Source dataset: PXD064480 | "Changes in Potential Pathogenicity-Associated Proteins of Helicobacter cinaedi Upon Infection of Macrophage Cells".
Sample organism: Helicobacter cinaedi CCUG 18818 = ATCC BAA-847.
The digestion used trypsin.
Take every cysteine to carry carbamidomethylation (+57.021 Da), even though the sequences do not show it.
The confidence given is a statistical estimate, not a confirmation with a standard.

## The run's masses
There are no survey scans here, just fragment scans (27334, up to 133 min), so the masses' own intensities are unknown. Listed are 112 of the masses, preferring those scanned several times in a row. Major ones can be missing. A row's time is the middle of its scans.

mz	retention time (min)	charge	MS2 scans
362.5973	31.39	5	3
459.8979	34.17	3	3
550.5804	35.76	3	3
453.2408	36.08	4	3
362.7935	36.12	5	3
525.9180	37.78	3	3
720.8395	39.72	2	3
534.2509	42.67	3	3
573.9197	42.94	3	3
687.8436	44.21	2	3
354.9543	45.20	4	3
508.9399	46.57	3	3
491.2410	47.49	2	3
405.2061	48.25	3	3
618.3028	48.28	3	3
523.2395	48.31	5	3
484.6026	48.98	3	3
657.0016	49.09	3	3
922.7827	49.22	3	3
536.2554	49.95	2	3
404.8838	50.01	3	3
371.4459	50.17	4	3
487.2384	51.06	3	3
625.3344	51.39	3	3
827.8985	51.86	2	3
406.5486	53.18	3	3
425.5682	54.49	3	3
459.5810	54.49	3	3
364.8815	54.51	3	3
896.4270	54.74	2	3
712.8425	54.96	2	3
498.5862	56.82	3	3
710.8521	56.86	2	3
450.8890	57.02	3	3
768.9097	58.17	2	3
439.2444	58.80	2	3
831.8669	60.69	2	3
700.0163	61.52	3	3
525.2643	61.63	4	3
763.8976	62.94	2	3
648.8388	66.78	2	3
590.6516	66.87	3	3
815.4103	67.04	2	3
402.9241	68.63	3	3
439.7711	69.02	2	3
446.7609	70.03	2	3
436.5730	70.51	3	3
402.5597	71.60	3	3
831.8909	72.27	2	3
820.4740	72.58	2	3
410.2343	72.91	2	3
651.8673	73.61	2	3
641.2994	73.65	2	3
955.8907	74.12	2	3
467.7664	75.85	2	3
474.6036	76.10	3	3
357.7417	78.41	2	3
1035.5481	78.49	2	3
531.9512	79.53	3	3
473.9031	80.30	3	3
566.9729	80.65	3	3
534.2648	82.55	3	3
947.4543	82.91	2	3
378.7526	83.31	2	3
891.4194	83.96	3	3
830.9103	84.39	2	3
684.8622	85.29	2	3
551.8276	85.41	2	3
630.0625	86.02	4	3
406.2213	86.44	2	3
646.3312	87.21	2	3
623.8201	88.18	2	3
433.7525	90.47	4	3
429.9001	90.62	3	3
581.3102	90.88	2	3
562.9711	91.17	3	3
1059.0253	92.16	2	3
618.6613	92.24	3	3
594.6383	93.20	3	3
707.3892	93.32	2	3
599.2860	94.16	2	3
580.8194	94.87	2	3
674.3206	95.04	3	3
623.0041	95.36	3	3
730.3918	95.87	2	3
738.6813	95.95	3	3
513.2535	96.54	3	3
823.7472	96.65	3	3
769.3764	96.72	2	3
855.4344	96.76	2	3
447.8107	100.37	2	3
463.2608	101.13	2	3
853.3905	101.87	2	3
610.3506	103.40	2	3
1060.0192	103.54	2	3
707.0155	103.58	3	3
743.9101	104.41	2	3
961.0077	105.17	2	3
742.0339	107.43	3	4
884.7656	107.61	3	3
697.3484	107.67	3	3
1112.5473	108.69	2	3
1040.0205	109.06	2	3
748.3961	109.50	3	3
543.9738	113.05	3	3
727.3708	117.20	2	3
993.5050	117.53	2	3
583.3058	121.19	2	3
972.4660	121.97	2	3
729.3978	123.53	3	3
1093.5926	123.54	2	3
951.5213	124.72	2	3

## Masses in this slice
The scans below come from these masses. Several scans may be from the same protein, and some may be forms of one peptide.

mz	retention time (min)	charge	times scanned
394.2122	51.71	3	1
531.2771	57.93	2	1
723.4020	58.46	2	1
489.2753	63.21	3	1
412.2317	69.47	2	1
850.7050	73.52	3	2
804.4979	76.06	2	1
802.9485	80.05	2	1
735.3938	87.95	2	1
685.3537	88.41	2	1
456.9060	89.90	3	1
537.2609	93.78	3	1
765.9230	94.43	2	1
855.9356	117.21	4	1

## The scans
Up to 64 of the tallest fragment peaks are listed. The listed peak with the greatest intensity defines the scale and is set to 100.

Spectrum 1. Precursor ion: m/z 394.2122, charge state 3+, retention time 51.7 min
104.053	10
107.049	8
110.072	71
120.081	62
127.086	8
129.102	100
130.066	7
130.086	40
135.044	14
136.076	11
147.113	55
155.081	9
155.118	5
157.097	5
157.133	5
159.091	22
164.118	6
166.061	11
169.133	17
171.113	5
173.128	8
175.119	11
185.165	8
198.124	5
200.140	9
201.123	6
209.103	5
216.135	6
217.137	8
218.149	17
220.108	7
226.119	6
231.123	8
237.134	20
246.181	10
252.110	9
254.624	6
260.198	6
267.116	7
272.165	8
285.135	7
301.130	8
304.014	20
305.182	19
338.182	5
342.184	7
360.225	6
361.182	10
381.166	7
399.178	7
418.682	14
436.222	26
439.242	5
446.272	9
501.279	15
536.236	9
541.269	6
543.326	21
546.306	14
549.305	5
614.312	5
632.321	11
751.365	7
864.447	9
Candidate peptides: {"TSKLDSLMSAK": "99%"}
Protein: Soluble lytic murein transglycosylase (HCBAA847_0428, A0AAI8MLF6)
Annotation: [(104.053, "immonium M"), (129.102, "y1-H2O"), (130.086, "y1-NH3"), (147.113, "y1"), (159.091, "b3^2"), (200.140, "y2-H2O"), (201.123, "y2-NH3"), (218.149, "y2"), (305.182, "y3"), (436.222, "y4"), (549.305, "y5"), (614.312, "b6-H2O"), (632.321, "b6"), (751.365, "y7"), (864.447, "y8")]

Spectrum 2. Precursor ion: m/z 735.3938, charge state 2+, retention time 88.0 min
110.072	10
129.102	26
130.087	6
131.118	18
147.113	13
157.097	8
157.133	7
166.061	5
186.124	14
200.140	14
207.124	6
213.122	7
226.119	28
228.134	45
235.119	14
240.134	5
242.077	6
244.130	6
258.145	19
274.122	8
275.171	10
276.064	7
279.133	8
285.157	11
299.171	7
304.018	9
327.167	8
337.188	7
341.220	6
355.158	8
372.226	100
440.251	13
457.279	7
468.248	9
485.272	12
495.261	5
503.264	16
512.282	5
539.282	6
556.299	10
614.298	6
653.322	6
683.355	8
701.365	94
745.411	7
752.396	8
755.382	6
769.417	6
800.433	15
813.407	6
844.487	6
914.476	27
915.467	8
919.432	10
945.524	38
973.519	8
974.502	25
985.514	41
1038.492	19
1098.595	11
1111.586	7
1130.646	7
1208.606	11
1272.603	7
Candidate peptides: {"SGLNLANVPTMPQK": "99%"}
Protein: Soluble lytic murein transglycosylase (HCBAA847_0428, A0AAI8MLF6)
Annotation: [(129.102, "y1-H2O"), (130.087, "y1-NH3"), (147.113, "y1"), (200.140, "int. LN-CO"), (226.119, "int. PQ"), (228.134, "int. LN"), (240.134, "b3-H2O"), (258.145, "b3"), (275.171, "y2"), (285.157, "int. GLN"), (299.171, "int. NLA"), (341.220, "int. LNL"), (355.158, "b4-NH3"), (372.226, "y3"), (457.279, "a5"), (468.248, "b5-NH3"), (485.272, "b5"), (503.264, "y4"), (539.282, "b6-NH3"), (653.322, "b7-NH3"), (683.355, "y6-H2O"), (701.365, "y6"), (752.396, "b8-NH3"), (769.417, "b8"), (800.433, "y7"), (914.476, "y8"), (985.514, "y9"), (1098.595, "y10")]

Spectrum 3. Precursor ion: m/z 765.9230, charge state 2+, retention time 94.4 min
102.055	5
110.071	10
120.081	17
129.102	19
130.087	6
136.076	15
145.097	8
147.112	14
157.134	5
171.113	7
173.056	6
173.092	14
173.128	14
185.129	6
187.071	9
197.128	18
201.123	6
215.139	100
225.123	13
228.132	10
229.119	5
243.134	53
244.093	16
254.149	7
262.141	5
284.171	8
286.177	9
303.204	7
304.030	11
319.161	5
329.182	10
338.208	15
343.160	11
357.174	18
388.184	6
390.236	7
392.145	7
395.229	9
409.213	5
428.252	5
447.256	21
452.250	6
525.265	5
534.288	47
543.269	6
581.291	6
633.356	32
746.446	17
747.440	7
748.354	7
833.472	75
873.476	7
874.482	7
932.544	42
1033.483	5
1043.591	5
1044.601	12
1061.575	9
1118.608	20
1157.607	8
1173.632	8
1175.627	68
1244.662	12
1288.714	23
Candidate peptides: {"EILGGEVSLVSGSGVK": "99%"}
Protein: Methylenetetrahydrofolate reductase (HCBAA847_2088, A0AAI8MP39)
Annotation: [(102.055, "a1"), (129.102, "y1-H2O"), (130.087, "y1-NH3"), (147.112, "y1"), (171.113, "int. LG"), (173.128, "int. SL-CO"), (187.071, "int. GE"), (201.123, "int. SL"), (215.139, "a2"), (225.123, "b2-H2O"), (228.132, "int. LGG"), (229.119, "int. EV"), (243.134, "b2"), (244.093, "int. GGE"), (286.177, "y3-NH3"), (303.204, "y3"), (338.208, "b3-H2O"), (343.160, "int. GGEV"), (357.174, "int. LGGE"), (390.236, "y4"), (395.229, "b4-H2O"), (447.256, "y5"), (452.250, "b5-H2O"), (534.288, "y6"), (581.291, "b6-H2O"), (633.356, "y7"), (746.446, "y8"), (833.472, "y9"), (932.544, "y10"), (1061.575, "y11"), (1118.608, "y12"), (1157.607, "y13-H2O"), (1175.627, "y13"), (1288.714, "y14")]

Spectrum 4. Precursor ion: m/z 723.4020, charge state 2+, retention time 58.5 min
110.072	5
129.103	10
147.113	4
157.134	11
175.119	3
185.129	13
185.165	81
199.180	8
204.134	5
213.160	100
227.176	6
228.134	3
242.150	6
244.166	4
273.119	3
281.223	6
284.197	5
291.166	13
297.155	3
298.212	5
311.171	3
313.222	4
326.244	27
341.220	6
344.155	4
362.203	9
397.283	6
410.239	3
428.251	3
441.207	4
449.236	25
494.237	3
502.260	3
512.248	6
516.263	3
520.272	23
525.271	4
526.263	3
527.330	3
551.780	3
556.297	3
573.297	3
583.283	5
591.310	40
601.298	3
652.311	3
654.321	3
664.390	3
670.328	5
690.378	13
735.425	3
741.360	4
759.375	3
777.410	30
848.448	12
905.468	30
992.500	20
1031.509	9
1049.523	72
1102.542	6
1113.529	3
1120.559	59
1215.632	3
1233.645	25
Candidate peptides: {"VIIAGSGASVAASASGK": "99%"}
Protein: CDP-diacylglycerol--glycerol-3-phosphate 3-phosphatidyltransferase (pgsA, A0ABN0BBX3)
Annotation: [(129.103, "y1-H2O"), (147.113, "y1"), (157.134, "int. IA-CO"), (185.129, "int. IA"), (185.165, "a2"), (199.180, "int. II-CO"), (204.134, "y2"), (213.160, "b2"), (227.176, "int. II"), (242.150, "int. IAG"), (273.119, "int. AGSG"), (291.166, "y3"), (298.212, "int. IIA"), (326.244, "b3"), (362.203, "y4"), (397.283, "b4"), (449.236, "y5"), (502.260, "y6-H2O"), (516.263, "y13-H2O^2"), (520.272, "y6"), (551.780, "y14-H2O^2"), (573.297, "y7-H2O"), (591.310, "y7"), (690.378, "y8"), (777.410, "y9"), (848.448, "y10"), (905.468, "y11"), (992.500, "y12"), (1031.509, "y13-H2O"), (1049.523, "y13"), (1102.542, "y14-H2O"), (1120.559, "y14"), (1215.632, "y15-H2O"), (1233.645, "y15")]

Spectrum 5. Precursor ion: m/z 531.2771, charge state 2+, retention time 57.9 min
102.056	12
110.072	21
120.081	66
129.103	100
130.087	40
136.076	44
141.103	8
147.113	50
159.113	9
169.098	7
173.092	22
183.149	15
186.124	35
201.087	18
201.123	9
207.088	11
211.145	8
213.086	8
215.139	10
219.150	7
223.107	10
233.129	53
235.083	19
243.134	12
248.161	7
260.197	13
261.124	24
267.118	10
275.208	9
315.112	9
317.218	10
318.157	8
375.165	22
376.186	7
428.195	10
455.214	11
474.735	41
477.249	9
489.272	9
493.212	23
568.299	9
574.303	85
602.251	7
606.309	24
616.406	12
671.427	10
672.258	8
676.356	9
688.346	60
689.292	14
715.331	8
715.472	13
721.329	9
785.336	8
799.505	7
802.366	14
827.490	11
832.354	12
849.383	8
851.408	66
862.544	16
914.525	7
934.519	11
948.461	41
Candidate peptides: {"IPYNPCGLK": "99%"}
Protein: Uncharacterized protein (HCBAA847_0447, A0AAI8QGF7)
Annotation: [(129.103, "y1-H2O"), (130.087, "y1-NH3"), (136.076, "immonium Y"), (147.113, "y1"), (183.149, "a2"), (211.145, "b2"), (260.197, "y2"), (315.112, "int. PCG"), (317.218, "y3"), (375.165, "int. PYN"), (428.195, "int. PCGL"), (474.735, "y8^2"), (477.249, "y4"), (574.303, "y5"), (688.346, "y6"), (785.336, "b7-NH3"), (851.408, "y7"), (948.461, "y8")]

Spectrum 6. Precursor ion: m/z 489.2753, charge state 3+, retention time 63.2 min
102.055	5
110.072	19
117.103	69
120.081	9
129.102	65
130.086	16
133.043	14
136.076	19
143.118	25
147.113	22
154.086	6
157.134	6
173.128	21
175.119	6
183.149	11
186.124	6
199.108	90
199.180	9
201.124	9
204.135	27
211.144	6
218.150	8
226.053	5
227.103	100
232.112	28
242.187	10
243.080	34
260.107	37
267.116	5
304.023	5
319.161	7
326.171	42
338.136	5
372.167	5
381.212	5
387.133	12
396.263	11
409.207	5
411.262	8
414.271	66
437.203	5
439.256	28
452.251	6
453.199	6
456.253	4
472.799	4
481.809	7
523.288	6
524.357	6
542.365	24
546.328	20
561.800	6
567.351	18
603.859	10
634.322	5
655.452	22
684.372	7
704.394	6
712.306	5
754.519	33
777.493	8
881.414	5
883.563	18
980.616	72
Candidate peptides: {"VCPEPEVLKPIGK": "99%"}
Protein: NapH/MauN family ferredoxin-type protein (napH, A0AAI8MJ83)
Annotation: [(102.055, "immonium E"), (129.102, "y1-H2O"), (130.086, "y1-NH3"), (133.043, "immonium C(cam)"), (147.113, "y1"), (186.124, "y2-H2O"), (204.135, "y2"), (232.112, "a2"), (260.107, "b2"), (326.171, "int. PEV"), (387.133, "int. CPE"), (396.263, "y4-H2O"), (414.271, "y4"), (439.256, "int. PEVL"), (453.199, "int. PEPE"), (456.253, "y12^3"), (481.809, "y9-H2O^2"), (542.365, "y5"), (546.328, "y10-H2O^2"), (567.351, "int. PEVLK"), (603.859, "y11^2"), (655.452, "y6"), (754.519, "y7"), (883.563, "y8"), (980.616, "y9")]

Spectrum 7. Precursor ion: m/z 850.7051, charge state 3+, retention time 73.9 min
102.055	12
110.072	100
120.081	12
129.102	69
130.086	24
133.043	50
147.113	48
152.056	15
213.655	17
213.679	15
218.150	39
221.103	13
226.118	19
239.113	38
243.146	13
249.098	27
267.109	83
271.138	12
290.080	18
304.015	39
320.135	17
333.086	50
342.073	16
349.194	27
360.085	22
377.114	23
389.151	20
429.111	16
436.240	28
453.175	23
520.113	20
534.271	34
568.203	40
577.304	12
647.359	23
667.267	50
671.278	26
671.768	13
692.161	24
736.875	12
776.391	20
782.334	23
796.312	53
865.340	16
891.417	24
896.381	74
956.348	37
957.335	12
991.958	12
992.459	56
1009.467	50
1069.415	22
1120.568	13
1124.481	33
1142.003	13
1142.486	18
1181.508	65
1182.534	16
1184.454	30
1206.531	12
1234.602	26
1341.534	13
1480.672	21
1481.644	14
Candidate peptides: unknown

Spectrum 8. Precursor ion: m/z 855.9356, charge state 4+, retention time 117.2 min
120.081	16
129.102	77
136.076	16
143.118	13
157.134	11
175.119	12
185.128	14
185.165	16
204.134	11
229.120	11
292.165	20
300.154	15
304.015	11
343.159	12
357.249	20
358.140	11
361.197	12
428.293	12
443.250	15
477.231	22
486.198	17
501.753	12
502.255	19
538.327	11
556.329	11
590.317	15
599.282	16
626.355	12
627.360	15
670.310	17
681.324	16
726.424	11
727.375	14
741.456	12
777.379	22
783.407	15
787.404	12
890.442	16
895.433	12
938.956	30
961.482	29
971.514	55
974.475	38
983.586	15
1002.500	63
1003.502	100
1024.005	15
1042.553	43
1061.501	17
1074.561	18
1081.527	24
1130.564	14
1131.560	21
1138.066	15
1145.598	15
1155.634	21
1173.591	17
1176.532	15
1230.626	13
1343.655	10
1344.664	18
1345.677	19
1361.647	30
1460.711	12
Candidate peptides: not identified

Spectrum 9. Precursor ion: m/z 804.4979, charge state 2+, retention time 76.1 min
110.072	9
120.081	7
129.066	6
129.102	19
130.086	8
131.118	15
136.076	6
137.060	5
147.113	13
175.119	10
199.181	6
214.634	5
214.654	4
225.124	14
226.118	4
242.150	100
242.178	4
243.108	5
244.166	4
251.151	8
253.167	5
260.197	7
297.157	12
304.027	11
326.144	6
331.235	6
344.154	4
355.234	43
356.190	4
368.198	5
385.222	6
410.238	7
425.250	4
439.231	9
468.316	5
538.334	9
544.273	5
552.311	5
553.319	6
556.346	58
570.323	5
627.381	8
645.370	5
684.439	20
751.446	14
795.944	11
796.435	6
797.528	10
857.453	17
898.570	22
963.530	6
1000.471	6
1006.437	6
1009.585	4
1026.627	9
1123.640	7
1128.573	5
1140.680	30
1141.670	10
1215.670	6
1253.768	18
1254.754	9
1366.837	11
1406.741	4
Candidate peptides: {"LQIINQTIKPQALK": "99%"}
Protein: Soluble lytic murein transglycosylase (HCBAA847_0428, A0AAI8MLF6)
Annotation: [(129.102, "y1-H2O"), (130.086, "y1-NH3"), (147.113, "y1"), (225.124, "b2-NH3"), (226.118, "int. PQ"), (242.150, "b2"), (243.108, "int. NQ"), (260.197, "y2"), (297.157, "int. PQA"), (326.144, "int. NQT-H2O"), (331.235, "y3"), (344.154, "int. NQT"), (355.234, "b3"), (356.190, "int. INQ"), (410.238, "int. PQAL"), (425.250, "int. KPQA"), (468.316, "b4"), (556.346, "y5"), (627.381, "y11^2"), (684.439, "y6"), (797.528, "y7"), (898.570, "y8"), (1026.627, "y9"), (1123.640, "y10-NH3"), (1140.680, "y10"), (1253.768, "y11"), (1366.837, "y12")]
Likely interfering peptide: LRDLFPDKYVSVR, 2+, precursor 804.45. Ions: y1 175.119, b3 385.222, b5 645.370, y6 751.446, b7 857.453, y8 963.530

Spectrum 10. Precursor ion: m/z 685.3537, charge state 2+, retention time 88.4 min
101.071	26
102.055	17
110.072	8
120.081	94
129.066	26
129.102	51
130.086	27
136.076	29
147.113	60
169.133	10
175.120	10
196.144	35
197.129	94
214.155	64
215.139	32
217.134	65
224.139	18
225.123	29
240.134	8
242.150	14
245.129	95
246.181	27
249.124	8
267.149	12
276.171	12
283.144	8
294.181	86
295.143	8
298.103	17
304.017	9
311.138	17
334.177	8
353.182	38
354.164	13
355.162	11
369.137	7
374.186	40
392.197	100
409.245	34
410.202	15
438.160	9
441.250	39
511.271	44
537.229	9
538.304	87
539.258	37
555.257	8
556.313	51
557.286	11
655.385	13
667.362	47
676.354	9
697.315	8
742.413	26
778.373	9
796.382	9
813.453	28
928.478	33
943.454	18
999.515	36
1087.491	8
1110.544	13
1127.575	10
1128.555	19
Candidate peptides: unknown

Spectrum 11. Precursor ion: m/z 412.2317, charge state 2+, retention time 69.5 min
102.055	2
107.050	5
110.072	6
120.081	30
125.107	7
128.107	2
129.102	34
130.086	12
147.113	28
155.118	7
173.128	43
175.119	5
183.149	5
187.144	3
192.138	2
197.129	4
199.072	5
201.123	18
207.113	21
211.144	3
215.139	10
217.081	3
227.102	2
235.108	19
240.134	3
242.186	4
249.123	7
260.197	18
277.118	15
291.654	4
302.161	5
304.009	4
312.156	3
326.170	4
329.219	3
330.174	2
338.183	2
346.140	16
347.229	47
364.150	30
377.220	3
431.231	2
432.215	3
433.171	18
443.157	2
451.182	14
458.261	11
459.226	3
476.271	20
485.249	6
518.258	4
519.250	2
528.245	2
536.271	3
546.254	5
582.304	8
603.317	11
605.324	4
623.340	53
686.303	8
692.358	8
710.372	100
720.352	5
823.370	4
Candidate peptides: {"LSFESLK": "99%"}
Protein: Soluble lytic murein transglycosylase (HCBAA847_0428, A0AAI8MLF6)
Annotation: [(102.055, "immonium E"), (120.081, "immonium F"), (129.102, "y1-H2O"), (130.086, "y1-NH3"), (147.113, "y1"), (173.128, "a2"), (199.072, "int. ES-H2O"), (201.123, "b2"), (207.113, "int. SF-CO"), (217.081, "int. ES"), (235.108, "int. SF"), (242.186, "y2-H2O"), (249.123, "int. FE-CO"), (260.197, "y2"), (277.118, "int. FE"), (329.219, "y3-H2O"), (346.140, "int. SFE-H2O"), (347.229, "y3"), (364.150, "int. SFE"), (451.182, "int. SFES"), (458.261, "y4-H2O"), (459.226, "b4-H2O"), (476.271, "y4"), (546.254, "b5-H2O"), (605.324, "y5-H2O"), (623.340, "y5"), (692.358, "y6-H2O"), (710.372, "y6")]

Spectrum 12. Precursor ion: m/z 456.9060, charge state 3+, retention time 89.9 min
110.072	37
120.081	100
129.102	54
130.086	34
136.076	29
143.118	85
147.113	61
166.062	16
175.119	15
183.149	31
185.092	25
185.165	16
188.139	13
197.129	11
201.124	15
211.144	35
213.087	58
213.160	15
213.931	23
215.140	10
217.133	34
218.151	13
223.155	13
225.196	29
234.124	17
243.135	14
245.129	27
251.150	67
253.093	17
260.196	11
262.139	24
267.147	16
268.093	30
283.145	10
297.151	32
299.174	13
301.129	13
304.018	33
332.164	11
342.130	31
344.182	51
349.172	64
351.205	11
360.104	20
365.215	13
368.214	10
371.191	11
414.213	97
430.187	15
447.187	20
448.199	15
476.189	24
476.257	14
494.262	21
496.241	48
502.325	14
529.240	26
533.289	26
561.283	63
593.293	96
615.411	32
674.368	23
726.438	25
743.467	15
Candidate peptides: {"IHYFITPFSDK isolated at M+1": "99%"}
Protein: Soluble lytic murein transglycosylase (HCBAA847_0428, A0AAI8MLF6)
Annotation: [(110.072, "immonium H"), (120.081, "immonium F"), (129.102, "y1-H2O"), (130.086, "y1-NH3"), (136.076, "immonium Y"), (147.113, "y1"), (197.129, "int. IT-H2O"), (215.140, "int. IT"), (217.133, "int. PF-CO"), (223.155, "a2"), (245.129, "int. PF"), (251.150, "b2"), (262.139, "y2"), (297.151, "y5^2"), (301.129, "int. HY"), (349.172, "y3"), (414.213, "b3"), (447.187, "int. PFSD"), (448.199, "int. HYF"), (496.241, "y4"), (533.289, "a4"), (561.283, "b4"), (593.293, "y5"), (674.368, "b5")]

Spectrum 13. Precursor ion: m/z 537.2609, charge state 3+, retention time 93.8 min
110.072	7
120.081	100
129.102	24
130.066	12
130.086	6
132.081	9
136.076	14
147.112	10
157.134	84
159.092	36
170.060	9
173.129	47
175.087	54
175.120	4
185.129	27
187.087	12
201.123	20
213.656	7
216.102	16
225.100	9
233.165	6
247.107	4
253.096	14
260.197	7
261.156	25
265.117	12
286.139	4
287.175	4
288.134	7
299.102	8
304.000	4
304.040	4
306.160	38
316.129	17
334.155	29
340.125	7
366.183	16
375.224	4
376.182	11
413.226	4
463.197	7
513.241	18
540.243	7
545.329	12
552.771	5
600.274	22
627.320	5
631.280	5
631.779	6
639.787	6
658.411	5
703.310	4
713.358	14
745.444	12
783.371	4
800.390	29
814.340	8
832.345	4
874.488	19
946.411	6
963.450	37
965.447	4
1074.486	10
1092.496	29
Candidate peptides: {"ALFWEYSLSHDNK": "99%"}
Protein: Soluble lytic murein transglycosylase (HCBAA847_0428, A0AAI8MLF6)
Annotation: [(110.072, "immonium H"), (120.081, "immonium F"), (129.102, "y1-H2O"), (130.086, "y1-NH3"), (136.076, "immonium Y"), (147.112, "y1"), (157.134, "a2"), (159.092, "immonium W"), (185.129, "b2"), (225.100, "int. SH"), (261.156, "y2"), (288.134, "int. WE-CO"), (306.160, "int. FW-CO"), (316.129, "int. WE"), (334.155, "int. FW"), (340.125, "int. SHD"), (376.182, "y3"), (463.197, "int. FWE"), (513.241, "y4"), (600.274, "y5"), (631.280, "y10-NH3^2"), (631.779, "y10-NH3^2+i"), (639.787, "y10^2"), (713.358, "y6"), (783.371, "y7-NH3"), (800.390, "y7"), (963.450, "y8"), (1074.486, "y9-H2O"), (1092.496, "y9")]
Likely interfering peptide: SLESLGLDIK, 2+, precursor 537.81. Ions: b2 201.123, y2 260.197, y3 375.224, y5 545.329, y6 658.411, y7 745.444, y8 874.488

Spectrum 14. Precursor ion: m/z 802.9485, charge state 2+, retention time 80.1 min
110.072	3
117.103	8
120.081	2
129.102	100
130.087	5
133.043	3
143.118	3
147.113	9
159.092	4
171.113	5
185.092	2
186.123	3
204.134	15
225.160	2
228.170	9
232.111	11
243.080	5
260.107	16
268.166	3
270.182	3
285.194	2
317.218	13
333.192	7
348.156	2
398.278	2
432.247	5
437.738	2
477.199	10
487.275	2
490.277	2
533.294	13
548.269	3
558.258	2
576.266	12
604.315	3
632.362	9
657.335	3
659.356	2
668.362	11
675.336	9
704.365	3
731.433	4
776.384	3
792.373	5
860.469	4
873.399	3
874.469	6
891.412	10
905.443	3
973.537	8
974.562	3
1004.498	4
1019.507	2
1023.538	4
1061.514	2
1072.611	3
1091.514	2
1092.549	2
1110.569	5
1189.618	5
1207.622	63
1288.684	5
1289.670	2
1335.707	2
Candidate peptides: {"LGVKPSYEVVTDLGK": "99%"}
Protein: Soluble lytic murein transglycosylase (HCBAA847_0428, A0AAI8MLF6)
Annotation: [(129.102, "y1-H2O"), (130.087, "y1-NH3"), (143.118, "a2"), (147.113, "y1"), (171.113, "b2"), (185.092, "int. PS"), (186.123, "y2-H2O"), (204.134, "y2"), (228.170, "int. VK"), (270.182, "b3"), (285.194, "int. GVK"), (317.218, "y3"), (348.156, "int. PSY"), (398.278, "b4"), (432.247, "y4"), (437.738, "b8^2"), (477.199, "int. PSYE"), (487.275, "b9^2"), (533.294, "y5"), (576.266, "int. PSYEV"), (604.315, "y11^2"), (632.362, "y6"), (659.356, "y12-H2O^2"), (668.362, "y12^2"), (675.336, "int. PSYEVV"), (731.433, "y7"), (860.469, "y8"), (874.469, "b8"), (973.537, "b9"), (1023.538, "y9"), (1072.611, "b10"), (1092.549, "y10-H2O"), (1110.569, "y10"), (1189.618, "y11-H2O"), (1207.622, "y11"), (1288.684, "b12"), (1335.707, "y12")]

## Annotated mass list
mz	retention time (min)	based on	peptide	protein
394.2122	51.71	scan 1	TSKLDSLMSAK	Soluble lytic murein transglycosylase (A0AAI8MLF6)
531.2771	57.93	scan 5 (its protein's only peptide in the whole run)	IPYNPCGLK	Uncharacterized protein (A0AAI8QGF7) (rests on one peptide)
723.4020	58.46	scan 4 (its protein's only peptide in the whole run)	VIIAGSGASVAASASGK	pgsA (rests on one peptide)
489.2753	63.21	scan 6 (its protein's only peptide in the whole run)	VCPEPEVLKPIGK	napH (rests on one peptide)
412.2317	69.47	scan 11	LSFESLK	Soluble lytic murein transglycosylase (A0AAI8MLF6)
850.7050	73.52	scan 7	unknown	-
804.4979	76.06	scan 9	LQIINQTIKPQALK	Soluble lytic murein transglycosylase (A0AAI8MLF6)
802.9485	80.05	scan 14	LGVKPSYEVVTDLGK	Soluble lytic murein transglycosylase (A0AAI8MLF6)
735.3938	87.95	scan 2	SGLNLANVPTMPQK	Soluble lytic murein transglycosylase (A0AAI8MLF6)
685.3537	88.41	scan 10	unknown	-
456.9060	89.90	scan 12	IHYFITPFSDK isolated at M+1	Soluble lytic murein transglycosylase (A0AAI8MLF6)
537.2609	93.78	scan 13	ALFWEYSLSHDNK	Soluble lytic murein transglycosylase (A0AAI8MLF6)
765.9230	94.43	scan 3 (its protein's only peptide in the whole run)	EILGGEVSLVSGSGVK	Methylenetetrahydrofolate reductase (A0AAI8MP39) (rests on one peptide)
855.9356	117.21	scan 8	unknown	-

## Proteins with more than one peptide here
- Scans 1, 2, 9, 11, 12, 13 and 14: 7 peptides of Soluble lytic murein transglycosylase (HCBAA847_0428, A0AAI8MLF6). These scans cover residues 63-73, 88-94, 103-116, 168-181, 262-274, 296-310 and 370-380 of its 542 residues.